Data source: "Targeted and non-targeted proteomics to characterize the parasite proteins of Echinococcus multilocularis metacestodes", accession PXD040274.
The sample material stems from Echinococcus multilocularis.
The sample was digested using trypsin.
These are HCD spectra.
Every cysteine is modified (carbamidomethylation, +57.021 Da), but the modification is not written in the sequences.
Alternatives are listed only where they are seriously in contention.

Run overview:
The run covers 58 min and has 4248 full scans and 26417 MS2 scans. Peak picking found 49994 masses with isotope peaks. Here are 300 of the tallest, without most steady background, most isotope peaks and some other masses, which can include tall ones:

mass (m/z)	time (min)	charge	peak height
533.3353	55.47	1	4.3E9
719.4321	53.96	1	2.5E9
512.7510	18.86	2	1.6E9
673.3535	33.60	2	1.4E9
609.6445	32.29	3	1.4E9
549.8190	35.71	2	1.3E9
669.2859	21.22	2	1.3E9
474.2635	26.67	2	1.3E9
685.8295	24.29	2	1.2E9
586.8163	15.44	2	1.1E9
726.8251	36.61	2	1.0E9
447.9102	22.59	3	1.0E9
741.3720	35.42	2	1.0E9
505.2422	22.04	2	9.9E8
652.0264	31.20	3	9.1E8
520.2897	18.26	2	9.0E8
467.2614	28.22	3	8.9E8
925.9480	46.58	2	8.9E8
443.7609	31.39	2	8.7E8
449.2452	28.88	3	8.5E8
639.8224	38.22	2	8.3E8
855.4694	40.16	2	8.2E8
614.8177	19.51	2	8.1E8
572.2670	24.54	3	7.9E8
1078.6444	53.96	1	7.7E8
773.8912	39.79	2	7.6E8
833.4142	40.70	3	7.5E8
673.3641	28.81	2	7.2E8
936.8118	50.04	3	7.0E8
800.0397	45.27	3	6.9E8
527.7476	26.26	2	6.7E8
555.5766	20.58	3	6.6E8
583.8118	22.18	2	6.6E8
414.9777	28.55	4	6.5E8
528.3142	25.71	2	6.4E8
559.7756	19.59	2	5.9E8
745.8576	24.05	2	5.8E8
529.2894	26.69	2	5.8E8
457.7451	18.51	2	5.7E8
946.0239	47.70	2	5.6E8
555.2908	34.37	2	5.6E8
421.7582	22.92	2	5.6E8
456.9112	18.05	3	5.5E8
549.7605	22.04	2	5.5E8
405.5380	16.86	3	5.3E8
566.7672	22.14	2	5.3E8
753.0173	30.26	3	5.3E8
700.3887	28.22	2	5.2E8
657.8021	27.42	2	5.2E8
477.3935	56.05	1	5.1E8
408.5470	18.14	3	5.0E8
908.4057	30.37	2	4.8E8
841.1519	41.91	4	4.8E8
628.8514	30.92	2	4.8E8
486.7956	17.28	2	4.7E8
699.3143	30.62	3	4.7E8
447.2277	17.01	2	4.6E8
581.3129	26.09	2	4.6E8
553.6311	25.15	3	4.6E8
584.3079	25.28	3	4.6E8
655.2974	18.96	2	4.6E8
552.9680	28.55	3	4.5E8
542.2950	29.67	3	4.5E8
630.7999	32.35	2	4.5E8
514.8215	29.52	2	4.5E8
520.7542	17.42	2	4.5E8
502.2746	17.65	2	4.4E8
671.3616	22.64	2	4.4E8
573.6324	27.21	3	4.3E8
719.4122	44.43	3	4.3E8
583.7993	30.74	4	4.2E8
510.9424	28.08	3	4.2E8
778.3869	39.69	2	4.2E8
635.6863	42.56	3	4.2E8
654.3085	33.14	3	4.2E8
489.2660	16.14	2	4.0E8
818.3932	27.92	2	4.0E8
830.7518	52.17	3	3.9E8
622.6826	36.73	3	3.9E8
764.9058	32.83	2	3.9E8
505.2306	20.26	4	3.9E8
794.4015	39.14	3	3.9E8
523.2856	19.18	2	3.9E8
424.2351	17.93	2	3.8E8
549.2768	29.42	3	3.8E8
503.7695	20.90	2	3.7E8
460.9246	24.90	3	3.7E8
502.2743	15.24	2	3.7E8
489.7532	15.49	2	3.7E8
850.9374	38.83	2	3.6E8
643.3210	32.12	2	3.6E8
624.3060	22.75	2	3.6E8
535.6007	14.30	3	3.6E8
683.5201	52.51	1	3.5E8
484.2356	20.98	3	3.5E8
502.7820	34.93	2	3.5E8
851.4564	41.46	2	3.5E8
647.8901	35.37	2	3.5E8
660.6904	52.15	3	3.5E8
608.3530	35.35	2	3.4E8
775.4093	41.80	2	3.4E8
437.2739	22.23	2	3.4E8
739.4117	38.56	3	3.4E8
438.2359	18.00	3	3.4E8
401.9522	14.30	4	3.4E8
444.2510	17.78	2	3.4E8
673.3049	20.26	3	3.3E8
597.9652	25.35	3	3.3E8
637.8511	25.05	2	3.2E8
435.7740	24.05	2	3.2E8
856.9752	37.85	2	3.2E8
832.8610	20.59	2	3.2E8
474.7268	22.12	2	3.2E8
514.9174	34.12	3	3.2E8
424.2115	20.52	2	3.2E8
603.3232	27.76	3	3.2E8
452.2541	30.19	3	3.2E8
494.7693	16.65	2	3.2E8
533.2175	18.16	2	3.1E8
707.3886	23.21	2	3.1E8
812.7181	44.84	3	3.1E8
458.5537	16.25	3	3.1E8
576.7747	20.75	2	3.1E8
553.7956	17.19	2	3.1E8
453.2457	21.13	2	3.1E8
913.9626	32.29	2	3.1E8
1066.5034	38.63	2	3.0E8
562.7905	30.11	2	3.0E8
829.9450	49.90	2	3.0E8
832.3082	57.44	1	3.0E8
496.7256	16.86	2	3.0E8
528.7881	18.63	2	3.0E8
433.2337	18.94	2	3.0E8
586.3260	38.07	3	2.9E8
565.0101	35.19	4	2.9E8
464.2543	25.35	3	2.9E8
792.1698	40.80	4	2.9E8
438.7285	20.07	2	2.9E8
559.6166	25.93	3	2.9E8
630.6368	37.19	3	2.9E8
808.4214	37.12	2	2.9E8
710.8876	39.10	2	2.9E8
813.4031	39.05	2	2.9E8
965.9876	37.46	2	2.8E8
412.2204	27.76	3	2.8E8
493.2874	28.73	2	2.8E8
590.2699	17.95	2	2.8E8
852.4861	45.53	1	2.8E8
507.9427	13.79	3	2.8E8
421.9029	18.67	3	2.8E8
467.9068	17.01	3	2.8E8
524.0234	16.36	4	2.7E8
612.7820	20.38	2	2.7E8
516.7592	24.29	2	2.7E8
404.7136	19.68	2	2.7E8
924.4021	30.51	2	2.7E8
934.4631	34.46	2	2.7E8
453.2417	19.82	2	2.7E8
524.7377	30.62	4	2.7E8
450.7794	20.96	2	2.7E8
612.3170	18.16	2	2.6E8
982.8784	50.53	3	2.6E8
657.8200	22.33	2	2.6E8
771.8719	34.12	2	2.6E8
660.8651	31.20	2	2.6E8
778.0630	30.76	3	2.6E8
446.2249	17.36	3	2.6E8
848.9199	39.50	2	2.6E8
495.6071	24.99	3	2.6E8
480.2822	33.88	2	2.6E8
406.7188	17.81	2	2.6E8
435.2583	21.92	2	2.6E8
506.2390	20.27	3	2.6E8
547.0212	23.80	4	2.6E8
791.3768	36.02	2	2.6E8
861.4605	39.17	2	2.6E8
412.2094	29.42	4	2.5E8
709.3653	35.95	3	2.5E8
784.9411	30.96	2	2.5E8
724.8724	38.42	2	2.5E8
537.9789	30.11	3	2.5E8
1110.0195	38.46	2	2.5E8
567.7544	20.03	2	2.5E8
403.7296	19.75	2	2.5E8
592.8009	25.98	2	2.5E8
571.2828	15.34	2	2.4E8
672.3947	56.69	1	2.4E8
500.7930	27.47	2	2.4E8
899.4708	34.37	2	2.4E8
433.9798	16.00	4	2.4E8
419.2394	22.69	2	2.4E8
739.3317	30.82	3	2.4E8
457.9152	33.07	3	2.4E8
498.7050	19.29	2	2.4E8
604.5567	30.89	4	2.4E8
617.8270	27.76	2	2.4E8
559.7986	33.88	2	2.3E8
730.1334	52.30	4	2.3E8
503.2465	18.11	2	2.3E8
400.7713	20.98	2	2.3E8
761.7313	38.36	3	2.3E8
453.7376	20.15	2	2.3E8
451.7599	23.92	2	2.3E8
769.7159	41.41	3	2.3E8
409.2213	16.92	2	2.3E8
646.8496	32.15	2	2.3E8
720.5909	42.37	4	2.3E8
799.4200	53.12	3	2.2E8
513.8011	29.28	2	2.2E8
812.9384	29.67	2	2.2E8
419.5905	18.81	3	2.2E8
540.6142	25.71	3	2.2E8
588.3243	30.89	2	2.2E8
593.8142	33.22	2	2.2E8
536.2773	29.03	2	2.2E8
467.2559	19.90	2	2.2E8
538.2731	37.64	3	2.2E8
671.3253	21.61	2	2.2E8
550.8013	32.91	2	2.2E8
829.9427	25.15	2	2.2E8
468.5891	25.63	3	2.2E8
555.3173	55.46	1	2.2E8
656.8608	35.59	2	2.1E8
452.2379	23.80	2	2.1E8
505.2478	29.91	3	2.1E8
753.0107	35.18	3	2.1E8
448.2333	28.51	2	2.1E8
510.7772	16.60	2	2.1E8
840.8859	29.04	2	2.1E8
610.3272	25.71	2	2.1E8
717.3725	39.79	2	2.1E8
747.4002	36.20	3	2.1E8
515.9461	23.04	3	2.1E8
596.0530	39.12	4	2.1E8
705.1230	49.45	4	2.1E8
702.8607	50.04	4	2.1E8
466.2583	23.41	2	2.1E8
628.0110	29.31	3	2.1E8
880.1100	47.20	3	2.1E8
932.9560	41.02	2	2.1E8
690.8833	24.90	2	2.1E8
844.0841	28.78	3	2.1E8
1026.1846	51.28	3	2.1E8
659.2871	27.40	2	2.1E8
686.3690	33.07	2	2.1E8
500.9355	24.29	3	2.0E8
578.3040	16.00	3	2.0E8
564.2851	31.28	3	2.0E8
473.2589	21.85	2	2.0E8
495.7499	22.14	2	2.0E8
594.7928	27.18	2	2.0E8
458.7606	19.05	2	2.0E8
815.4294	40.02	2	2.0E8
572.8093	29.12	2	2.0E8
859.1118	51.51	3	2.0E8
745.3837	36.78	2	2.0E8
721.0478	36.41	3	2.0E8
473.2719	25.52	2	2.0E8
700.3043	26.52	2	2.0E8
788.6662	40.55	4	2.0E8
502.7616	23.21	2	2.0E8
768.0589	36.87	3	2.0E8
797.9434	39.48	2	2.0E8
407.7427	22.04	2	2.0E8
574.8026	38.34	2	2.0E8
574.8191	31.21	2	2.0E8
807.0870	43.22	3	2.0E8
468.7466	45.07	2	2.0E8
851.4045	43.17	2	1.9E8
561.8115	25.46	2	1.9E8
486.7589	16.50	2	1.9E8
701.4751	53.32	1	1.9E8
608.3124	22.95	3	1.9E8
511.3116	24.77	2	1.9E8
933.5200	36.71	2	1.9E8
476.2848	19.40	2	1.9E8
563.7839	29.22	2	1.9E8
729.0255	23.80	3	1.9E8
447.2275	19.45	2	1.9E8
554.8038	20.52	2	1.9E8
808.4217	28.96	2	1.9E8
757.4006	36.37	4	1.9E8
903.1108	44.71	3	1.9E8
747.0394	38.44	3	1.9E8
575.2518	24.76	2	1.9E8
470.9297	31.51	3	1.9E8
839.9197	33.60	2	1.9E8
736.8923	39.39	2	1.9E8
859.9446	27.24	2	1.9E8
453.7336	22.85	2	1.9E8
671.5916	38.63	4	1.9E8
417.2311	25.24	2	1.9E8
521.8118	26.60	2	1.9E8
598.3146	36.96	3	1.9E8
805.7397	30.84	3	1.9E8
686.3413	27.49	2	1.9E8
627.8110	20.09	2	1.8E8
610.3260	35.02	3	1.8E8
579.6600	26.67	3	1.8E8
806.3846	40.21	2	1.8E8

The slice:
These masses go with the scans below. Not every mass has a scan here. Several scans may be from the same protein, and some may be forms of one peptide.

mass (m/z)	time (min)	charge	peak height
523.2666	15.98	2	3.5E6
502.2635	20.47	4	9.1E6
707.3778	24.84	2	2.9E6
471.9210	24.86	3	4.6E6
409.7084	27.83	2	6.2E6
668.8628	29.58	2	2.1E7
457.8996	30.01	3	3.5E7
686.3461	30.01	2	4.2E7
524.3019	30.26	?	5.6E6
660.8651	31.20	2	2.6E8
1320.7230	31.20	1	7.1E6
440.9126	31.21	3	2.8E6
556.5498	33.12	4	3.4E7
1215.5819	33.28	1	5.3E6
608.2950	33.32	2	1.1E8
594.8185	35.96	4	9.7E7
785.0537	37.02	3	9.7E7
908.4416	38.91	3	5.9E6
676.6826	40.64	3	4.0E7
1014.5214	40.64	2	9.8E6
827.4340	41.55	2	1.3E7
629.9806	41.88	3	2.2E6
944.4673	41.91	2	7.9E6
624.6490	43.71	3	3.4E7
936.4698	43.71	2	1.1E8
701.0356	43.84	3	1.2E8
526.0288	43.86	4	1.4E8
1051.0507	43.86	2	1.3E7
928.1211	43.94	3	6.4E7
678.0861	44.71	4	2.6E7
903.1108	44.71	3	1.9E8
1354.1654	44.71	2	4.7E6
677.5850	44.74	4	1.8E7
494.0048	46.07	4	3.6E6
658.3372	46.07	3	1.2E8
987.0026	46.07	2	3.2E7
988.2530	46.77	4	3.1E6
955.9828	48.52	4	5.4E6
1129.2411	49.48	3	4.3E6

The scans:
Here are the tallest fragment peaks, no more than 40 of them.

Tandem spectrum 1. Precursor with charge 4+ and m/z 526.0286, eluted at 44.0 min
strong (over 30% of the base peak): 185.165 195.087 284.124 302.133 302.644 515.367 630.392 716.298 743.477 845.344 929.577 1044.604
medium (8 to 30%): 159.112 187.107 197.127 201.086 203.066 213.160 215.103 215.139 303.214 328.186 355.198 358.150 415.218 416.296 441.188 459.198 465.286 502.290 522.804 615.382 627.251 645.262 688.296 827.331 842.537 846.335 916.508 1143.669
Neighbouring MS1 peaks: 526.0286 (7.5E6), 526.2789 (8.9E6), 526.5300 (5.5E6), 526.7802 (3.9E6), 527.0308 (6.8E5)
Ions assigned: 303.214 (y2+ +RK), 416.296 (y3+ +I), 515.367 (y4+ +V), 630.392 (y5+ +D), 743.477 (y6+ +L), 842.537 (y7+ +V), 929.577 (y8+ +S), 1044.604 (y9+ +D), 522.804 (y9++), 1143.669 (y10+ +V), 195.087 (b2+ +GH), 358.150 (b3+ +Y), 459.198 (b4+ +T), 645.262 (b6+ +EG), 716.298 (b7+ +A), 845.344 (b8+ +E), 441.188 (b4-H2O+), 627.251 (b6-H2O+), 827.331 (b8-H2O+), 159.112 (internal-SV-CO), 185.165 (internal-LV-CO), 187.107 (internal-SV), 201.086 (internal-AE), 203.066 (internal-DS), 213.160 (internal-LV), 215.103 (internal-VD), 284.124 (internal-VDS-H2O), 302.133 (internal-VDS), 328.186 (internal-LVD), 415.218 (internal-LVDS)
Shortlist:
  GHYTEGAELVDSVLDVIRK	85%
  GHYTEGAELVDSVLDIVRK	10%
Different peptides fit this precursor.

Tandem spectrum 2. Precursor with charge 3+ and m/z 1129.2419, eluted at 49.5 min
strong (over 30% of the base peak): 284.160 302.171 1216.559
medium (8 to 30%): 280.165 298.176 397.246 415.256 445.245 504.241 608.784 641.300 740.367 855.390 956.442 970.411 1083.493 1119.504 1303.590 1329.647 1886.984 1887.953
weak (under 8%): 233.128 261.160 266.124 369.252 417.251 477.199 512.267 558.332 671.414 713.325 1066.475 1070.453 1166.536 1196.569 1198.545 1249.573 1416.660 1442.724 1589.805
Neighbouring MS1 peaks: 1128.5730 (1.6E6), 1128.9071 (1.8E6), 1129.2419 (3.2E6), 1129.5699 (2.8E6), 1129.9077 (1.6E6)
Ions assigned: 504.241 (y6+), 641.300 (y7+ +H), 740.367 (y8+ +V), 855.390 (y9+ +D), 956.442 (y10+ +T), 1119.504 (y11+ +Y), 1216.559 (y12+ +P), 608.784 (y12++), 1329.647 (y13+ +L), 1442.724 (y14+ +L), 1589.805 (y15+ +F), 1886.984 (y18+ +PSL), 302.171 (b3+ +STI), 415.256 (b4+ +L), 1198.545 (y12-H2O+), 284.160 (b3-H2O+), 397.246 (b4-H2O+), 261.160 (internal-LF), 280.165 (internal-LPS-H2O), 298.176 (internal-LPS), 445.245 (internal-PSLF), 477.199 (internal-PYTD), 558.332 (internal-PSLFL), 671.414 (internal-PSLFLL), 713.325 (internal-PYTDVH)
Shortlist:
  STILPSLVDNNDDIPSLFLLPYTDVHGGGGEK picked at isotope +2	85%
  something unlisted	15%

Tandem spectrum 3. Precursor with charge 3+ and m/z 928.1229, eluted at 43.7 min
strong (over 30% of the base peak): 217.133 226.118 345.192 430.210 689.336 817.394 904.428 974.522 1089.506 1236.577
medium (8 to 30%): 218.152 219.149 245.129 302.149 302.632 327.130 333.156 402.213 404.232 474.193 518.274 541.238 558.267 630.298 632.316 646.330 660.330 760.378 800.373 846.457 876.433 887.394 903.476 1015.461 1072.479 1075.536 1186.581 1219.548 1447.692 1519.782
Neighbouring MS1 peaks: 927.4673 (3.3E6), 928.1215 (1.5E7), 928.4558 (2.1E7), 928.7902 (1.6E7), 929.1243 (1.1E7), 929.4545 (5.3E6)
Ions assigned: 218.152 (y2+ +AK), 404.232 (y3+ +W), 518.274 (y4+ +N), 632.316 (y5+ +N), 689.336 (y6+ +G), 760.378 (y7+ +A), 817.394 (y8+ +G), 904.428 (y9+ +S), 1089.506 (y11+ +GQ), 1236.577 (y12+ +F), 226.118 (b3+ +AGP), 430.210 (b5+ +FG), 558.267 (b6+ +Q), 974.522 (b9+ +LFR), 1447.692 (b13+), 800.373 (y8-NH3+), 887.394 (y9-NH3+), 1015.461 (y10-NH3+), 1072.479 (y11-NH3+), 1219.548 (y12-NH3+), 541.238 (b6-NH3+), 402.213 (a5+), 217.133 (internal-PF-CO), 245.129 (internal-PF), 302.149 (internal-GPF), 327.130 (internal-PDN), 333.156 (internal-FGQ)
Shortlist:
  AGPFGQLFRPDNFVFGQSGAGNNWAK	50%
  AGPFGQIFRPDNFVFGQSGAGNNWAK	50%
Leucine and isoleucine cannot be told apart here.

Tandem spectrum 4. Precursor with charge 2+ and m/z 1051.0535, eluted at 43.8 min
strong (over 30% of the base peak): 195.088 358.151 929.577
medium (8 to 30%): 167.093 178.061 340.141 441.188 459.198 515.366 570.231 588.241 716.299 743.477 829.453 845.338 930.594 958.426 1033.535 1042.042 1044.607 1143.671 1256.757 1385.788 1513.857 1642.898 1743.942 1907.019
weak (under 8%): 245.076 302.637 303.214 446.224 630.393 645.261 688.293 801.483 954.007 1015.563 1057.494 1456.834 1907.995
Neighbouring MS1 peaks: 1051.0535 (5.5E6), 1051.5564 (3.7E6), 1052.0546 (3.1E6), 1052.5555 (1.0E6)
Ions assigned: 303.214 (y2+ +RK), 515.366 (y4+ +IV), 630.393 (y5+ +D), 743.477 (y6+ +L), 929.577 (y8+ +SV), 1044.607 (y9+ +D), 1143.671 (y10+ +V), 1256.757 (y11+ +L), 1385.788 (y12+ +E), 1456.834 (y13+ +A), 1513.857 (y14+ +G), 1642.898 (y15+ +E), 1743.942 (y16+ +T), 1907.019 (y17+ +Y), 954.007 (y17++), 195.088 (b2+ +GH), 358.151 (b3+ +Y), 459.198 (b4+ +T), 588.241 (b5+ +E), 645.261 (b6+ +G), 716.299 (b7+ +A), 845.338 (b8+ +E), 958.426 (b9+ +L), 1057.494 (b10+ +V), 340.141 (b3-H2O+), 441.188 (b4-H2O+), 570.231 (b5-H2O+), 167.093 (a2+), 1042.042 (parent-H2O++)
Shortlist:
  GHYTEGAELVDSVLDIVRK	45%
  GHYTEGAELVDSVLDVIRK	40%
Different peptides fit this precursor.

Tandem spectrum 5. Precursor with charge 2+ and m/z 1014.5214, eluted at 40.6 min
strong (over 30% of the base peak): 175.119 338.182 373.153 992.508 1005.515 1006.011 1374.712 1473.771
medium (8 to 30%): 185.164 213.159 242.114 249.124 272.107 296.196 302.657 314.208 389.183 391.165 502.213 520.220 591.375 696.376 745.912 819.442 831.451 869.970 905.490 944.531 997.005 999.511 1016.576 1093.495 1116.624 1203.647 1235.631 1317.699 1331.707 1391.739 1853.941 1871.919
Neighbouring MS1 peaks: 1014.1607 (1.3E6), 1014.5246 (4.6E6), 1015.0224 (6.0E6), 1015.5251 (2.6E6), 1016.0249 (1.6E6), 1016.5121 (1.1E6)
Ions assigned: 175.119 (y1+ +R), 591.375 (y4+ +LFR), 1391.739 (y12+), 696.376 (y12++), 745.912 (y13++ +V), 819.442 (y14++ +F), 869.970 (y15++ +T), 905.490 (y16++ +A), 391.165 (b4+), 1853.941 (b17+), 831.451 (y6-NH3+), 944.531 (y7-NH3+), 1116.624 (y9-NH3+), 1203.647 (y10-NH3+), 1317.699 (y11-NH3+), 1374.712 (y12-NH3+), 1473.771 (y13-NH3+), 272.107 (b3-H2O+), 373.153 (b4-H2O+), 520.220 (b5-H2O+), 1005.515 (parent-H2O++), 1006.011 (parent-NH3++), 249.124 (internal-TF)
Shortlist:
  MSATFVGNSTAIQELFRR	90%

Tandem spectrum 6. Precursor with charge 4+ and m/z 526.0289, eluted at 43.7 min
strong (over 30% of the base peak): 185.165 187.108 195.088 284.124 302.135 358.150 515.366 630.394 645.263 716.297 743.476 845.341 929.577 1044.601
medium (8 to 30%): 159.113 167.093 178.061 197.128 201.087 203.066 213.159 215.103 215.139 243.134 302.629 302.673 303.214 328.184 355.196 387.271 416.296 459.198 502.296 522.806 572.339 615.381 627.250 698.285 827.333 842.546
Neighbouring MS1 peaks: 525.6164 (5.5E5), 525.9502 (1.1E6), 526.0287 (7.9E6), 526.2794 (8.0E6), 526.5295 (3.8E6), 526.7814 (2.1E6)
The same precursor as scan 1 and at about the same time. Shared peaks include scan 1's y3+, y4+, y5+, y6+, y7+, y8+, y9+ and y9++.
Ions assigned: 303.214 (y2+ +RK), 416.296 (y3+ +I), 515.366 (y4+ +V), 630.394 (y5+ +D), 743.476 (y6+ +L), 842.546 (y7+ +V), 929.577 (y8+ +S), 1044.601 (y9+ +D), 522.806 (y9++), 572.339 (y10++ +V), 195.088 (b2+ +GH), 358.150 (b3+ +Y), 459.198 (b4+ +T), 645.263 (b6+ +EG), 716.297 (b7+ +A), 845.341 (b8+ +E), 627.250 (b6-H2O+), 698.285 (b7-H2O+), 827.333 (b8-H2O+), 167.093 (a2+), 159.113 (internal-SV-CO), 185.165 (internal-LV-CO), 187.108 (internal-SV), 201.087 (internal-AE), 203.066 (internal-DS), 213.159 (internal-LV), 215.103 (internal-VD), 215.139 (internal-EL-CO), 243.134 (internal-EL), 284.124 (internal-VDS-H2O), 302.135 (internal-VDS), 328.184 (internal-LVD)
Shortlist:
  GHYTEGAELVDSVLDVIRK	80%
  GHYTEGAELVDSVLDIVRK	15%
Different peptides fit this precursor.

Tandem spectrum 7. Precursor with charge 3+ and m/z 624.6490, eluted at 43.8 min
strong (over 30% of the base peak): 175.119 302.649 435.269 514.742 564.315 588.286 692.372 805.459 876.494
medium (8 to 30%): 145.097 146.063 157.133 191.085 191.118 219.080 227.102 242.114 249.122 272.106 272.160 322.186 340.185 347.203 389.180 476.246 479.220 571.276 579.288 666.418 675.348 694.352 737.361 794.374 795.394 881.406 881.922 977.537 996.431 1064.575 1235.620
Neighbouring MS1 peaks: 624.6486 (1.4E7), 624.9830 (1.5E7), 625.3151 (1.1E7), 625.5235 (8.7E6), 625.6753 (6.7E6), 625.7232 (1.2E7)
Compared with scan 5, this peptide measures about 156.10 Da lighter. Recurring here: scan 5's y1+. Shifted by that mass: that scan's y4+ to 435.269 (y3+ here), y12+ to 1235.620 (y11+ here).
Ions assigned: 175.119 (y1+ +R), 322.186 (y2+ +F), 435.269 (y3+ +L), 564.315 (y4+ +E), 692.372 (y5+ +Q), 805.459 (y6+ +I), 876.494 (y7+ +A), 977.537 (y8+ +T), 1064.575 (y9+ +S), 1235.620 (y11+ +GN), 219.080 (b2+ +MS), 996.431 (b10+), 675.348 (y5-NH3+), 272.106 (b3-H2O+), 191.085 (a2+), 249.122 (internal-TF)
Shortlist:
  MSATFVGNSTAIQELFR	99%

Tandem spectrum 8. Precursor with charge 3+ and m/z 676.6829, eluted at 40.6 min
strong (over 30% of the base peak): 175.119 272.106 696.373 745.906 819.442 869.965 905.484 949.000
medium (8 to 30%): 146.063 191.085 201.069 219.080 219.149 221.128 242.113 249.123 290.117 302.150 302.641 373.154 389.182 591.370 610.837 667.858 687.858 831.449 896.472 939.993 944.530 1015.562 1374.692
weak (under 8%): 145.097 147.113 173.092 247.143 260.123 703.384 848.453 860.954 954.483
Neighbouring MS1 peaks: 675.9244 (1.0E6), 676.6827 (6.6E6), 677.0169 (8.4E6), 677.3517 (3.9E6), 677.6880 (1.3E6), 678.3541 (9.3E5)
The same neutral mass as scan 5, at another charge and at about the same time. Shared peaks include that scan's y1+, y4+, y12++, y13++, y14++, y15++ and y16++.
Ions assigned: 175.119 (y1+ +R), 591.370 (y4+ +LFR), 610.837 (y10++), 667.858 (y11++ +N), 696.373 (y12++ +G), 745.906 (y13++ +V), 819.442 (y14++ +F), 869.965 (y15++ +T), 905.484 (y16++ +A), 949.000 (y17++ +S), 219.080 (b2+ +MS), 290.117 (b3+ +A), 703.384 (y5-NH3+), 831.449 (y6-NH3+), 944.530 (y7-NH3+), 1015.562 (y8-NH3+), 687.858 (y12-NH3++), 860.954 (y15-H2O++), 896.472 (y16-H2O++), 939.993 (y17-H2O++), 201.069 (b2-H2O+), 272.106 (b3-H2O+), 373.154 (b4-H2O+), 191.085 (a2+), 145.097 (internal-AT-CO), 173.092 (internal-AT), 219.149 (internal-FV-CO), 221.128 (internal-TF-CO), 242.113 (internal-SAT-H2O), 247.143 (internal-FV), 249.123 (internal-TF), 260.123 (internal-SAT)
Shortlist:
  MSATFVGNSTAIQELFRR	99%

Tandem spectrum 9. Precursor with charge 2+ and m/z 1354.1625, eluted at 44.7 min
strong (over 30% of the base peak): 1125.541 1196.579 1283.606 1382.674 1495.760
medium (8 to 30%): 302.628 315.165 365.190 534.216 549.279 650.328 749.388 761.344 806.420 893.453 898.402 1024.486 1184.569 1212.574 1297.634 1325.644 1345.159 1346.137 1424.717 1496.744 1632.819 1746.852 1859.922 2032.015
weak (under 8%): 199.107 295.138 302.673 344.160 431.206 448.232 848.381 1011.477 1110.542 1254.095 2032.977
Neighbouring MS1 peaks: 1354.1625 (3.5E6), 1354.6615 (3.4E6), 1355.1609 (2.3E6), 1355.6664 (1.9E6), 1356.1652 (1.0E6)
Ions assigned: 448.232 (y3+ +CLR), 549.279 (y4+ +T), 650.328 (y5+ +T), 749.388 (y6+ +V), 806.420 (y7+ +G), 893.453 (y8+ +S), 1024.486 (y9+ +M), 1125.541 (y10+ +T), 1196.579 (y11+ +A), 1283.606 (y12+ +S), 1382.674 (y13+ +V), 1495.760 (y14+ +L), 1632.819 (y15+ +H), 1746.852 (y16+ +N), 1859.922 (y17+ +L), 2032.015 (y19+ +GD), 1254.095 (y23++), 1297.634 (y24++ +S), 315.165 (b3+ +LSN), 848.381 (b8+), 1212.574 (b11+ +LNH), 1325.644 (b12+ +L), 1424.717 (b13+ +V), 431.206 (y3-NH3+), 1184.569 (a11+), 1345.159 (parent-H2O++), 199.107 (internal-PT), 365.190 (internal-LNH), 534.216 (internal-PTYGD)
Shortlist:
  LSNPTYGDLNHLVSATMSGVTTCLR	99%

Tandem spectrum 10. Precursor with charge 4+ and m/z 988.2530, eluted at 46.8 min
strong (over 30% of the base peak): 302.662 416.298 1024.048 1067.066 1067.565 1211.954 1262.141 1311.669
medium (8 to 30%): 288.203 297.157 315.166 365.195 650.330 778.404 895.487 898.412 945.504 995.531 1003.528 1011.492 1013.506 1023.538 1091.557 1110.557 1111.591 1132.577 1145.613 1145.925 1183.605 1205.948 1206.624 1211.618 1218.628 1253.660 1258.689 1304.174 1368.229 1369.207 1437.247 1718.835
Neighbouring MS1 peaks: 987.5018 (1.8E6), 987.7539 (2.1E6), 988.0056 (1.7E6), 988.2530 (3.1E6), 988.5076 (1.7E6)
Ions assigned: 416.298 (y3+ +LRK), 1258.689 (y11+), 945.504 (y16++), 1023.538 (y18++ +GV), 1067.066 (y19++ +S), 1132.577 (y20++ +M), 1218.628 (y22++ +AT), 1262.141 (y23++ +S), 1311.669 (y24++ +V), 1368.229 (y25++ +L), 1211.618 (y33+++), 315.166 (b3+ +LSN), 297.157 (b3-H2O+), 365.195 (internal-LNH), 1024.048 (y18++ iso1), 1067.565 (y19++ iso1), 1211.954 (y33+++ iso1)
Shortlist:
  LSNPTYGDLNHLVSATMSGVTTCLRFPGQLNADLRK picked at isotope +3	65%
  LSNPTYGDLN(+0.98)HLVSATMSGVTTCLRFPGQLNADLRK picked at isotope +2	25%
Deamidation and a 13C precursor both add about 1 Da.

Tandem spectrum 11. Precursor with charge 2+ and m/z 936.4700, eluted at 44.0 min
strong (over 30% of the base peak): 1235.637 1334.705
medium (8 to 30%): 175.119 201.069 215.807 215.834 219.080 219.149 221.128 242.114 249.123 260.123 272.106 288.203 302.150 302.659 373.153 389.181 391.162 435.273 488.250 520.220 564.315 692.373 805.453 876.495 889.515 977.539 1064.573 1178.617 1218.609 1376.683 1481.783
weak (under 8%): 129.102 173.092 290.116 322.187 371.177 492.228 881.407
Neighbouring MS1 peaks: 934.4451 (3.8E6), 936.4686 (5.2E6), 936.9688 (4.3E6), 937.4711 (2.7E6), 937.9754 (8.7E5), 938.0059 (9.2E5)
The same neutral mass as scan 7, in a different charge state and at about the same time. The peaks in common include scan 7's y3+, y4+, y5+, y6+, y7+, y8+, y9+ and y11+.
Ions assigned: 175.119 (y1+ +R), 322.187 (y2+ +F), 435.273 (y3+ +L), 564.315 (y4+ +E), 692.373 (y5+ +Q), 805.453 (y6+ +I), 876.495 (y7+ +A), 977.539 (y8+ +T), 1064.573 (y9+ +S), 1178.617 (y10+ +N), 1235.637 (y11+ +G), 1334.705 (y12+ +V), 1481.783 (y13+ +F), 219.080 (b2+ +MS), 290.116 (b3+ +A), 391.162 (b4+ +T), 1218.609 (y11-NH3+), 201.069 (b2-H2O+), 272.106 (b3-H2O+), 373.153 (b4-H2O+), 520.220 (b5-H2O+), 173.092 (internal-AT), 221.128 (internal-TF-CO), 242.114 (internal-SAT-H2O), 249.123 (internal-TF), 260.123 (internal-SAT)
Shortlist:
  MSATFVGNSTAIQELFR	99%

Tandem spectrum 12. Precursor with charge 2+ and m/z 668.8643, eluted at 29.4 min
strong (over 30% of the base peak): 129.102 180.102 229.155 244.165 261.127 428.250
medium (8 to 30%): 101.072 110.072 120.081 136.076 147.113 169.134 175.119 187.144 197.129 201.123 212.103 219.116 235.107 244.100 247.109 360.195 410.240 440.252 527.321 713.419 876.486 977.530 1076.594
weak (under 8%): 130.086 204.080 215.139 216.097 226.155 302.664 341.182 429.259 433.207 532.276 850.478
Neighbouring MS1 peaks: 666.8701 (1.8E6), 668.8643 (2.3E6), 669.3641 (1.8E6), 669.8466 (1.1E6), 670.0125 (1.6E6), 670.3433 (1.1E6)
Ions assigned: 147.113 (y1+ +K), 244.165 (y2+ +P), 428.250 (y4+ +PS), 527.321 (y5+ +V), 713.419 (y7+ +SV), 876.486 (y8+ +Y), 977.530 (y9+ +T), 1076.594 (y10+ +V), 261.127 (b2+ +IM(+15.99)), 360.195 (b3+ +V), 129.102 (y1-H2O+), 130.086 (y1-NH3+), 226.155 (y2-H2O+), 410.240 (y4-H2O+), 197.129 (b2-CH4SO+), 201.123 (internal-VT), 219.116 (internal-M(+15.99)V-CO), 247.109 (internal-M(+15.99)V), 136.076 (immonium Y)
Shortlist:
  IM(+15.99)VTYSVVPSPK	99%

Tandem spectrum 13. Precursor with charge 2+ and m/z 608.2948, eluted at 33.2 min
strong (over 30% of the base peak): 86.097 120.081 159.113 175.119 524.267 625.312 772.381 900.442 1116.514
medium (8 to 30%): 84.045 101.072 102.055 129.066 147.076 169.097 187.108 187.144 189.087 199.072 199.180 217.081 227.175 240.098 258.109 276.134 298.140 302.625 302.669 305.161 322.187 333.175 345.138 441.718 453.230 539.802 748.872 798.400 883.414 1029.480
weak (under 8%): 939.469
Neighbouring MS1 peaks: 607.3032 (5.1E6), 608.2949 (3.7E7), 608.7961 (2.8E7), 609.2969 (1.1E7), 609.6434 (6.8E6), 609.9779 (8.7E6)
Ions assigned: 175.119 (y1+ +R), 322.187 (y2+ +F), 453.230 (y3+ +M), 524.267 (y4+ +A), 625.312 (y5+ +T), 772.381 (y6+ +F), 900.442 (y7+ +Q), 1029.480 (y8+ +E), 1116.514 (y9+ +S), 187.108 (b2+ +VS), 305.161 (y2-NH3+), 883.414 (y7-NH3+), 441.718 (y7-H2O++), 169.097 (b2-H2O+), 298.140 (b3-H2O+), 159.113 (a2+), 189.087 (internal-SE-CO), 199.072 (internal-SE-H2O), 217.081 (internal-SE), 240.098 (internal-EQ-H2O), 258.109 (internal-EQ), 276.134 (internal-QF), 345.138 (internal-SEQ), 84.045 (immonium E-H2O), 101.072 (immonium Q), 102.055 (immonium E), 120.081 (immonium F)
Shortlist:
  VSEQFTAMFR	99%

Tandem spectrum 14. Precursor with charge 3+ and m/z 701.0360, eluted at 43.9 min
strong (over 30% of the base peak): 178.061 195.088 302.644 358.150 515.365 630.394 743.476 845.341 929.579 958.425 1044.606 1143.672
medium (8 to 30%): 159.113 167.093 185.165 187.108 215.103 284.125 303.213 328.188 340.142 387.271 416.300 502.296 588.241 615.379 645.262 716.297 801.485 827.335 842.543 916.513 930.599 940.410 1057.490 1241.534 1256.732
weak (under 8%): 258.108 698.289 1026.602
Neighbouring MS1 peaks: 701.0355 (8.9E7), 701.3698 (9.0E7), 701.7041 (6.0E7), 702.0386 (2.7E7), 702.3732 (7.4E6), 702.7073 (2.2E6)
Same neutral mass as scan 1, in a different charge state and at about the same time. The peaks in common include that scan's y3+, y4+, y5+, y6+, y7+, y8+, y9+ and y10+.
Ions assigned: 303.213 (y2+ +RK), 416.300 (y3+ +I), 515.365 (y4+ +V), 630.394 (y5+ +D), 743.476 (y6+ +L), 842.543 (y7+ +V), 929.579 (y8+ +S), 1044.606 (y9+ +D), 1143.672 (y10+ +V), 195.088 (b2+ +GH), 358.150 (b3+ +Y), 588.241 (b5+ +TE), 645.262 (b6+ +G), 716.297 (b7+ +A), 845.341 (b8+ +E), 958.425 (b9+ +L), 1057.490 (b10+ +V), 1026.602 (y9-H2O+), 340.142 (b3-H2O+), 698.289 (b7-H2O+), 827.335 (b8-H2O+), 940.410 (b9-H2O+), 1241.534 (b12-H2O+), 167.093 (a2+), 159.113 (internal-SV-CO), 187.108 (internal-SV), 215.103 (internal-VD), 258.108 (internal-EGA), 328.188 (internal-LVD)
Shortlist:
  GHYTEGAELVDSVLDVIRK	80%
  GHYTEGAELVDSVLDIVRK	20%
Different peptides fit this precursor.

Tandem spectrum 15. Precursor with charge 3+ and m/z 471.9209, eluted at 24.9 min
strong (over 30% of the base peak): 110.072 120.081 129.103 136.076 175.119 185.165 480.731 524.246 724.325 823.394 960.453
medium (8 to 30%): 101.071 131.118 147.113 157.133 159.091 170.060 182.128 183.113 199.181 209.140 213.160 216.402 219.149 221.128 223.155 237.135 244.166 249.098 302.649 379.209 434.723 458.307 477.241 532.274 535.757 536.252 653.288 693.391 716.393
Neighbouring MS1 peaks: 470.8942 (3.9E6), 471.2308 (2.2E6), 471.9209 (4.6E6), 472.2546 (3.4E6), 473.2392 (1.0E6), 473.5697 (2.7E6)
Ions assigned: 175.119 (y1+ +R), 524.246 (y4+ +GYE), 653.288 (y5+ +E), 724.325 (y6+ +A), 823.394 (y7+ +V), 960.453 (y8+ +H), 480.731 (y8++), 213.160 (b2+ +VL), 535.757 (y9-H2O++), 536.252 (y9-NH3++), 185.165 (a2+), 209.140 (internal-HV-CO), 237.135 (internal-HV), 379.209 (internal-LQH), 101.071 (immonium Q), 110.072 (immonium H), 136.076 (immonium Y)
Shortlist:
  VLLQHVAEGYER	99%

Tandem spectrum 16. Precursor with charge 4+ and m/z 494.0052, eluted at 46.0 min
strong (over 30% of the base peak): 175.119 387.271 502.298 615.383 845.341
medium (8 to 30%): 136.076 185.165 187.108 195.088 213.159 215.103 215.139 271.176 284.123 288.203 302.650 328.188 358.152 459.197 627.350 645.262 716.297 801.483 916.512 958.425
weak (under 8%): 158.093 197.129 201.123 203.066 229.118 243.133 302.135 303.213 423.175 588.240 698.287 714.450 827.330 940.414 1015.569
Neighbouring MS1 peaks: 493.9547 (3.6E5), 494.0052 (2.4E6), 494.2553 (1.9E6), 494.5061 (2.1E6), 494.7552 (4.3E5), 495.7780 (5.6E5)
Relative to scan 1, the neutral mass is about 128.09 Da lighter. The peaks in common include that scan's b2+, b3+, b4+, b6+, b7+ and b8+. Moved by the same mass: scan 1's y2+ to 175.119 (y1+ here), y3+ to 288.203 (y2+ here), y4+ to 387.271 (y3+ here), y5+ to 502.298 (y4+ here), y6+ to 615.383 (y5+ here).
Ions assigned: 175.119 (y1+ +R), 288.203 (y2+ +I), 387.271 (y3+ +V), 502.298 (y4+ +D), 615.383 (y5+ +L), 714.450 (y6+ +V), 801.483 (y7+ +S), 916.512 (y8+ +D), 1015.569 (y9+ +V), 195.088 (b2+ +GH), 358.152 (b3+ +Y), 459.197 (b4+ +T), 588.240 (b5+ +E), 645.262 (b6+ +G), 716.297 (b7+ +A), 845.341 (b8+ +E), 423.175 (b8++), 958.425 (b9+ +L), 158.093 (y1-NH3+), 271.176 (y2-NH3+), 698.287 (b7-H2O+), 827.330 (b8-H2O+), 940.414 (b9-H2O+), 185.165 (internal-LV-CO), 187.108 (internal-SV), 201.123 (internal-LD-CO), 203.066 (internal-DS), 213.159 (internal-LV), 215.103 (internal-VD), 215.139 (internal-EL-CO), 229.118 (internal-LD), 243.133 (internal-EL), 284.123 (internal-VDS-H2O), 302.135 (internal-VDS), 328.188 (internal-LVD), 136.076 (immonium Y)
Shortlist:
  GHYTEGAELVDSVLDVIR	98%

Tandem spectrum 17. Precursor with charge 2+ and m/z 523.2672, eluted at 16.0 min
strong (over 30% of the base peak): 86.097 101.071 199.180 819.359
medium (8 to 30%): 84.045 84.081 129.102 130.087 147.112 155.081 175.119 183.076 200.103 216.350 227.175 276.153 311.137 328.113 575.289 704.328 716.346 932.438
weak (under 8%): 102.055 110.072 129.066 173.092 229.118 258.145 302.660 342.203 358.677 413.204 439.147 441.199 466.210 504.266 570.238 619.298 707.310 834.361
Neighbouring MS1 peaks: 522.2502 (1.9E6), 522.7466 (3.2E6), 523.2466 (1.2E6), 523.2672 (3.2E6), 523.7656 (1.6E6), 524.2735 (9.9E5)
Ions assigned: 175.119 (y1+ +R), 575.289 (y5+), 704.328 (y6+ +E), 819.359 (y7+ +D), 932.438 (y8+ +L), 227.175 (b2+ +IL), 342.203 (b3+ +D), 199.180 (a2+), 200.103 (internal-QA), 229.118 (internal-LD), 84.045 (immonium E-H2O), 86.097 (immonium L/I), 101.071 (immonium Q), 102.055 (immonium E)
Shortlist:
  ILDESQANR	99%

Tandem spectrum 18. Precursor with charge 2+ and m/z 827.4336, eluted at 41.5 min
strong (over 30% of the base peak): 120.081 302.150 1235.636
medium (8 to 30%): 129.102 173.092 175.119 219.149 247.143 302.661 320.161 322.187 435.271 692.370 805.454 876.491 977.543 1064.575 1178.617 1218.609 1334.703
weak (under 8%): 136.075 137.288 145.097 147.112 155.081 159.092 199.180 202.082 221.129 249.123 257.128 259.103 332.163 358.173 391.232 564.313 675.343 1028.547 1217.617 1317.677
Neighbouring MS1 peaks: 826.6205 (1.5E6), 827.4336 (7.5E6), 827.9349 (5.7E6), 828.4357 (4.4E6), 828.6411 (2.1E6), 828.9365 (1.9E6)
Relative to scan 7, the neutral mass is about 218.07 Da lighter. Recurring here: that scan's y3+, y4+, y5+, y6+, y7+, y8+, y9+ and y11+.
Ions assigned: 175.119 (y1+ +R), 322.187 (y2+ +F), 435.271 (y3+ +L), 564.313 (y4+ +E), 692.370 (y5+ +Q), 805.454 (y6+ +I), 876.491 (y7+ +A), 977.543 (y8+ +T), 1064.575 (y9+ +S), 1178.617 (y10+ +N), 1235.636 (y11+ +G), 1334.703 (y12+ +V), 173.092 (b2+ +AT), 320.161 (b3+ +F), 675.343 (y5-NH3+), 1217.617 (y11-H2O+), 1218.609 (y11-NH3+), 1317.677 (y12-NH3+), 155.081 (b2-H2O+), 302.150 (b3-H2O+), 145.097 (a2+), 202.082 (internal-NS), 219.149 (internal-FV-CO), 221.129 (internal-TF-CO), 247.143 (internal-FV), 249.123 (internal-TF), 259.103 (internal-GNS), 358.173 (internal-VGNS), 120.081 (immonium F)
Shortlist:
  ATFVGNSTAIQELFR	99%

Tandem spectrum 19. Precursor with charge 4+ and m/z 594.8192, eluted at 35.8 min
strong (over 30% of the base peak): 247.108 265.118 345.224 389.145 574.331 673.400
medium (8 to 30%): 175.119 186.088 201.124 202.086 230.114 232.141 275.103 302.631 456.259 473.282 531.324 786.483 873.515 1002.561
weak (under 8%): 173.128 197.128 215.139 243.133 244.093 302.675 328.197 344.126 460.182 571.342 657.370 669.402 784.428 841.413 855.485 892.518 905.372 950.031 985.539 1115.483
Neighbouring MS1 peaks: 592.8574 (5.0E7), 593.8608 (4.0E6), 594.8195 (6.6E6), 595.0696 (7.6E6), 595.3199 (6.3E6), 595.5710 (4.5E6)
Ions assigned: nothing assigned
Shortlist: no confident match

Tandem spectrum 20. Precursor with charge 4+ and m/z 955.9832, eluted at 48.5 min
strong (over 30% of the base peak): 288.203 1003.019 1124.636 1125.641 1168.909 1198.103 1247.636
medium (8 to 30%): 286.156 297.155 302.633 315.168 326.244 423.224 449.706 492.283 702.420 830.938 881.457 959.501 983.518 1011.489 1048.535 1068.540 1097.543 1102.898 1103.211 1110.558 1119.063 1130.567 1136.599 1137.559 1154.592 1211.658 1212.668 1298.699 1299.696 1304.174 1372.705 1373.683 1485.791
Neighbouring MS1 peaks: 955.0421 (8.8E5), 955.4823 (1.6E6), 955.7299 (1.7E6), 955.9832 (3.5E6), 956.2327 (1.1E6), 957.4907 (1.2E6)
Ions assigned: 288.203 (y2+ +LR), 983.518 (y9+), 830.938 (y14++), 881.457 (y15++ +T), 959.501 (y17++ +GV), 1003.019 (y18++ +S), 1068.540 (y19++ +M), 1119.063 (y20++ +T), 1154.592 (y21++ +A), 1198.103 (y22++ +S), 1247.636 (y23++ +V), 1304.174 (y24++ +L), 1372.705 (y25++ +H), 1048.535 (y29+++), 1102.898 (y30+++ +Y), 1168.909 (y32+++ +PT), 315.168 (b3+ +LSN), 1130.567 (b22++), 1110.558 (y20-NH3++), 297.155 (b3-H2O+)
Shortlist:
  LSNPTYGDLNHLVSATMSGVTTCLRFPGQLNADLR picked at isotope +2	95%

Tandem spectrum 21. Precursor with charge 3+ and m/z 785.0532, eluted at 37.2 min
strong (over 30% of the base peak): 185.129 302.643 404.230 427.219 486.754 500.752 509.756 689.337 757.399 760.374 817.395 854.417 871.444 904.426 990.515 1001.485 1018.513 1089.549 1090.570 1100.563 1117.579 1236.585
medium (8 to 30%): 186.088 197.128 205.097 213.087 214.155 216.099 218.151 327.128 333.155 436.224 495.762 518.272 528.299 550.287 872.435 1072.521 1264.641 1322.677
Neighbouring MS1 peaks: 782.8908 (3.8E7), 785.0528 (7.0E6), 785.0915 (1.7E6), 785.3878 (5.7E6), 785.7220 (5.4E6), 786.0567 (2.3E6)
Ions assigned: 218.151 (y2+ +AK), 404.230 (y3+ +W), 518.272 (y4+ +N), 689.337 (y6+ +GN), 760.374 (y7+ +A), 817.395 (y8+ +G), 904.426 (y9+ +S), 1236.585 (y12+ +FGQ), 757.399 (b6+), 871.444 (b7+ +N), 436.224 (b7++), 1018.513 (b8+ +F), 509.756 (b8++), 1117.579 (b9+ +V), 1264.641 (b10+ +F), 528.299 (b4-NH3+), 854.417 (b7-NH3+), 427.219 (b7-H2O++), 1001.485 (b8-NH3+), 500.752 (b8-H2O++), 1100.563 (b9-NH3+), 550.287 (b9-H2O++), 214.155 (a2+), 990.515 (a8+), 186.088 (internal-GQ), 205.097 (internal-FG), 213.087 (internal-PD), 216.099 (internal-QS), 327.128 (internal-PDN), 333.155 (internal-FGQ)
Shortlist:
  QLFRPDNFVFGQSGAGNNWAK	50%
  QIFRPDNFVFGQSGAGNNWAK	50%
Leucine and isoleucine cannot be told apart here.

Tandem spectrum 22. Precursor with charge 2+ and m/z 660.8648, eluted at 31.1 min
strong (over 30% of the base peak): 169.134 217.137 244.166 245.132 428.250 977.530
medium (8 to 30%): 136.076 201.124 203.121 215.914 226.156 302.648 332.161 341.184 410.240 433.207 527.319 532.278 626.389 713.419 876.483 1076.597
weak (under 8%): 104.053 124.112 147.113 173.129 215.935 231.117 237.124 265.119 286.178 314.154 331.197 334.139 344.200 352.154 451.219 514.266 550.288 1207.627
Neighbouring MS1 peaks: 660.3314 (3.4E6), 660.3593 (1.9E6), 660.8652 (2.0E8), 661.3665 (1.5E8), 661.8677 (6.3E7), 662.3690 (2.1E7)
Compared with scan 12, this peptide measures about 16.00 Da lighter. The peaks in common include that scan's y1+, y2+, y4+, y5+, y7+, y8+, y9+ and y10+. Moved by the same mass: scan 12's b2+ to 245.132, b3+ to 344.200.
Ions assigned: 147.113 (y1+ +K), 244.166 (y2+ +P), 331.197 (y3+ +S), 428.250 (y4+ +P), 527.319 (y5+ +V), 626.389 (y6+ +V), 713.419 (y7+ +S), 876.483 (y8+ +Y), 977.530 (y9+ +T), 1076.597 (y10+ +V), 245.132 (b2+ +IM), 344.200 (b3+ +V), 226.156 (y2-H2O+), 410.240 (y4-H2O+), 217.137 (a2+), 173.129 (internal-VT-CO), 201.124 (internal-VT), 203.121 (internal-MV-CO), 231.117 (internal-MV), 237.124 (internal-TY-CO), 265.119 (internal-TY), 286.178 (internal-SVV), 314.154 (internal-MVT-H2O), 332.161 (internal-MVT), 451.219 (internal-VTYS), 104.053 (immonium M), 136.076 (immonium Y)
Shortlist:
  IMVTYSVVPSPK	99%

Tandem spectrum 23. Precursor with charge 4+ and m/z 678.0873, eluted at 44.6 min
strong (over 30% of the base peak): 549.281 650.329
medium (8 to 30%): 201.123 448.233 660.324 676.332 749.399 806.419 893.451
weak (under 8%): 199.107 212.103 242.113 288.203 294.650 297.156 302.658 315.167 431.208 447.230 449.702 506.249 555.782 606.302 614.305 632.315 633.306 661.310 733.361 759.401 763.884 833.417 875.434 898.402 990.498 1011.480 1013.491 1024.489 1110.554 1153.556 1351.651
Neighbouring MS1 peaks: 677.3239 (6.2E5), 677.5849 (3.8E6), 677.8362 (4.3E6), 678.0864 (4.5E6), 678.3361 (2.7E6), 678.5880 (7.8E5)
Ions assigned: 288.203 (y2+ +LR), 448.233 (y3+ +C), 549.281 (y4+ +T), 650.329 (y5+ +T), 749.399 (y6+ +V), 806.419 (y7+ +G), 893.451 (y8+ +S), 447.230 (y8++), 1024.489 (y9+ +M), 201.123 (b2+ +LS), 315.167 (b3+ +N), 676.332 (b6+ +PTY), 431.208 (y3-NH3+), 632.315 (y5-H2O+), 633.306 (y5-NH3+), 875.434 (y8-H2O+), 297.156 (b3-H2O+), 833.417 (b16-H2O++), 199.107 (internal-PT), 212.103 (internal-NP)
Shortlist:
  LSNPTYGDLNHLVSATMSGVTTCLR picked at isotope +2	98%

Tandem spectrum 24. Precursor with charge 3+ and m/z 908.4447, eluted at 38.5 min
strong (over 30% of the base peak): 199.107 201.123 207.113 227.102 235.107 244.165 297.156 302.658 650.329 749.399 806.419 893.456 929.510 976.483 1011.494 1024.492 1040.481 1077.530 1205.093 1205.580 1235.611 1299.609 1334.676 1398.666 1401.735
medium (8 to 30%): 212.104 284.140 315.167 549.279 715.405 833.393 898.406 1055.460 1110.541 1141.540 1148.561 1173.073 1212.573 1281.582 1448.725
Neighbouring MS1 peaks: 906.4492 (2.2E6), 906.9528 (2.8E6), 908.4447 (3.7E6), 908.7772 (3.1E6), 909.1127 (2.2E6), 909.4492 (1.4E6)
Against scan 9, the neutral mass is about 16.00 Da heavier. Recurring here: that scan's b3+, b11+, y4+, y5+, y6+, y7+ and y8+. Moved by the same mass: scan 9's y9+ to 1040.481, y10+ to 1141.540, y12+ to 1299.609, y13+ to 1398.666.
Ions assigned: 549.279 (y4+), 650.329 (y5+ +T), 749.399 (y6+ +V), 806.419 (y7+ +G), 893.456 (y8+ +S), 1040.481 (y9+ +M(+15.99)), 1141.540 (y10+ +T), 1299.609 (y12+ +SA), 1398.666 (y13+ +V), 1024.492 (y19++), 1205.093 (y22++ +PTY), 201.123 (b2+ +LS), 315.167 (b3+ +N), 1212.573 (b11+), 976.483 (y9-CH4SO+), 1077.530 (y10-CH4SO+), 1235.611 (y12-CH4SO+), 1281.582 (y12-H2O+), 1334.676 (y13-CH4SO+), 297.156 (b3-H2O+), 199.107 (internal-PT), 212.104 (internal-NP)
Shortlist:
  LSNPTYGDLNHLVSATM(+15.99)SGVTTCLR	99%

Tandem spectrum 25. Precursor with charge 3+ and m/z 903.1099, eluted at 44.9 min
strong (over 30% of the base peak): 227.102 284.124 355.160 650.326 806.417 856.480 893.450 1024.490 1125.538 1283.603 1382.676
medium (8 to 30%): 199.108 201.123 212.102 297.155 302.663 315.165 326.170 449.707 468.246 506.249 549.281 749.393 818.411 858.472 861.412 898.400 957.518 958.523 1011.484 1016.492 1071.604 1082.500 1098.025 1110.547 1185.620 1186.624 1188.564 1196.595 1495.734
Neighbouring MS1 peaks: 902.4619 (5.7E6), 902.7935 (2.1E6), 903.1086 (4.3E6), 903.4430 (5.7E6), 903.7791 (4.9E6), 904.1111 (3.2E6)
Same neutral mass as scan 9, in a different charge state and at about the same time. The peaks in common include that scan's y5+, y6+, y7+, y8+, y9+, y10+, y12+ and y13+.
Ions assigned: 549.281 (y4+), 650.326 (y5+ +T), 749.393 (y6+ +V), 806.417 (y7+ +G), 893.450 (y8+ +S), 1024.490 (y9+ +M), 1125.538 (y10+ +T), 1283.603 (y12+ +SA), 1382.676 (y13+ +V), 1016.492 (y19++), 1098.025 (y20++ +Y), 201.123 (b2+ +LS), 315.165 (b3+ +N), 1188.564 (y22-NH3++), 297.155 (b3-H2O+), 199.108 (internal-PT), 212.102 (internal-NP)
Shortlist:
  LSNPTYGDLNHLVSATMSGVTTCLR	99%

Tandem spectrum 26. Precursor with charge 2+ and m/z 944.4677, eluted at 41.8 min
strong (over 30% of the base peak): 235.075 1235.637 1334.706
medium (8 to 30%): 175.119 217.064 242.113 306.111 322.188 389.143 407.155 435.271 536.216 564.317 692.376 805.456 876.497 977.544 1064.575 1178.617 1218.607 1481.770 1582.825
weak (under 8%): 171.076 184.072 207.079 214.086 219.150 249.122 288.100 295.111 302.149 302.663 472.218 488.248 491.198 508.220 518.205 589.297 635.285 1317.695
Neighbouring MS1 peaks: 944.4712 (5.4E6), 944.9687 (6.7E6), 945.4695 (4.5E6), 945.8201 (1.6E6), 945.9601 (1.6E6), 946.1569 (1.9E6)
Compared with scan 11, this peptide measures about 16.00 Da heavier. Shared peaks include that scan's y6+, y7+, y8+, y9+, y10+, y11+, y12+ and y13+. Moved by the same mass: that scan's b2+ to 235.075, b3+ to 306.111.
Ions assigned: 175.119 (y1+ +R), 322.188 (y2+ +F), 435.271 (y3+ +L), 564.317 (y4+ +E), 692.376 (y5+ +Q), 805.456 (y6+ +I), 876.497 (y7+ +A), 977.544 (y8+ +T), 1064.575 (y9+ +S), 1178.617 (y10+ +N), 1235.637 (y11+ +G), 1334.706 (y12+ +V), 1481.770 (y13+ +F), 1582.825 (y14+ +T), 235.075 (b2+ +M(+15.99)S), 306.111 (b3+ +A), 1218.607 (y11-NH3+), 171.076 (b2-CH4SO+), 217.064 (b2-H2O+), 242.113 (b3-CH4SO+), 288.100 (b3-H2O+), 536.216 (b5-H2O+), 589.297 (b6-CH4SO+), 635.285 (b6-H2O+), 207.079 (a2+), 249.122 (internal-TF)
Shortlist:
  M(+15.99)SATFVGNSTAIQELFR	99%

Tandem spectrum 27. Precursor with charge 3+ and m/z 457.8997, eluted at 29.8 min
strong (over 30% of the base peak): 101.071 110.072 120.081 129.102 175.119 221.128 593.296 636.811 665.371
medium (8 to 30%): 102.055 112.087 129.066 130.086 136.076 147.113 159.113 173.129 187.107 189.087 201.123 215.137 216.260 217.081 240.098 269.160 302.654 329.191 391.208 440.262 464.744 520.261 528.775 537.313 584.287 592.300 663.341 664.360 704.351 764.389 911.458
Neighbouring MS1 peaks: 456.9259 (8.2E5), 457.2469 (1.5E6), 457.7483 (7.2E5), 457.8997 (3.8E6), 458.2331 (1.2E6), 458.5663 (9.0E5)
Ions assigned: 175.119 (y1+ +R), 391.208 (y6++), 464.744 (y7++ +F), 528.775 (y8++ +Q), 593.296 (y9++ +E), 636.811 (y10++ +S), 187.107 (b2+ +VS), 592.300 (y4-NH3+), 663.341 (y5-NH3+), 764.389 (y6-NH3+), 911.458 (y7-NH3+), 520.261 (y8-NH3++), 584.287 (y9-H2O++), 159.113 (a2+), 189.087 (internal-SE-CO), 217.081 (internal-SE), 101.071 (immonium Q), 102.055 (immonium E), 112.087 (immonium R-NH3), 120.081 (immonium F)
Shortlist:
  VSEQFTAMFRR	99%

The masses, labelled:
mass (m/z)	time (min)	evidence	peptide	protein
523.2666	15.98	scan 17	ILDESQANR	RBR-type E3 ubiquitin transferase (A0A087VXH3)
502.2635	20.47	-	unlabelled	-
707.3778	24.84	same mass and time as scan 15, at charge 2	VLLQHVAEGYER	RBR-type E3 ubiquitin transferase (A0A087VXH3)
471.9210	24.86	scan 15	VLLQHVAEGYER	RBR-type E3 ubiquitin transferase (A0A087VXH3)
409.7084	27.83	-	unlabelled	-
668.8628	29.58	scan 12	IM(+15.99)VTYSVVPSPK	TUB-2
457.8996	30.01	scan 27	VSEQFTAMFRR	TUB-2
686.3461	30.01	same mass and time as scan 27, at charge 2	VSEQFTAMFRR	TUB-2
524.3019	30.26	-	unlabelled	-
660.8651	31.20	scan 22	IMVTYSVVPSPK	TUB-2
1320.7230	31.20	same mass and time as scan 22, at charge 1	IMVTYSVVPSPK	TUB-2
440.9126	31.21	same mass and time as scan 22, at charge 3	IMVTYSVVPSPK	TUB-2
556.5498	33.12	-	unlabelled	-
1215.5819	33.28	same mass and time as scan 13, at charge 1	VSEQFTAMFR	TUB-2
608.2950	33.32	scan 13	VSEQFTAMFR	TUB-2
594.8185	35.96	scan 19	unlabelled	-
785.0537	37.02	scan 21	QLFRPDNFVFGQSGAGNNWAK (I or L uncertain)	TUB-2 (or a close relative)
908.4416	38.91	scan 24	LSNPTYGDLNHLVSATM(+15.99)SGVTTCLR	TUB-2
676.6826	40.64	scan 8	MSATFVGNSTAIQELFRR	TUB-2
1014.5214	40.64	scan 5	MSATFVGNSTAIQELFRR	TUB-2
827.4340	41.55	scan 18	ATFVGNSTAIQELFR	TUB-2
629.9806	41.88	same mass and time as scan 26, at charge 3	M(+15.99)SATFVGNSTAIQELFR	TUB-2
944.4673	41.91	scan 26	M(+15.99)SATFVGNSTAIQELFR	TUB-2
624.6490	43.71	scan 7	MSATFVGNSTAIQELFR	TUB-2
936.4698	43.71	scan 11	MSATFVGNSTAIQELFR	TUB-2
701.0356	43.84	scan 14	GHYTEGAELVDSVLDVIRK (uncertain)	TUB-2, if the peptide is right
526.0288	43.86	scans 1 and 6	GHYTEGAELVDSVLDVIRK	TUB-2
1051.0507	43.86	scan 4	GHYTEGAELVDSVLDIVRK (only a guess)	a variant or close relative of TUB-2, if the peptide is right
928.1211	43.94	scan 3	AGPFGQLFRPDNFVFGQSGAGNNWAK (I or L uncertain)	TUB-2 (or a close relative)
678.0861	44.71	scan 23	LSNPTYGDLNHLVSATMSGVTTCLR picked at isotope +2	TUB-2
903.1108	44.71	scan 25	LSNPTYGDLNHLVSATMSGVTTCLR	TUB-2
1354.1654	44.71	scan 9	LSNPTYGDLNHLVSATMSGVTTCLR	TUB-2
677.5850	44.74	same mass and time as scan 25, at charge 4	LSNPTYGDLNHLVSATMSGVTTCLR	TUB-2
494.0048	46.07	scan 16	GHYTEGAELVDSVLDVIR	TUB-2
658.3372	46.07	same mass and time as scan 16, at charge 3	GHYTEGAELVDSVLDVIR	TUB-2
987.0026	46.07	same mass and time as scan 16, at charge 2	GHYTEGAELVDSVLDVIR	TUB-2
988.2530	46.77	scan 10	LSNPTYGDLNHLVSATMSGVTTCLRFPGQLNADLRK picked at isotope +3 (uncertain)	TUB-2
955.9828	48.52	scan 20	LSNPTYGDLNHLVSATMSGVTTCLRFPGQLNADLR picked at isotope +2	TUB-2
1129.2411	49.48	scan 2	STILPSLVDNNDDIPSLFLLPYTDVHGGGGEK picked at isotope +2	RBR-type E3 ubiquitin transferase (A0A087VXH3)

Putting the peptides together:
- Scans 1, 3, 5, 7, 8, 9, 10, 11, 12, 13, 16, 18, 20, 21, 22, 23, 24, 25, 26 and 27: 13 peptides of Tubulin beta-2 chain (TUB-2, Q9NFZ6). These scans cover residues 78-122, 163-174, 217-252 and 363-391 of its 445 residues. 2 of the peptides could also come from a close relative. Scans 4, 6 and 14 may belong here too.
- Scans 2, 15 and 17: 3 peptides of RBR-type E3 ubiquitin transferase (EmuJ_000057300, A0A087VXH3). These scans cover residues 102-133, 176-184 and 525-536 of its 545 residues.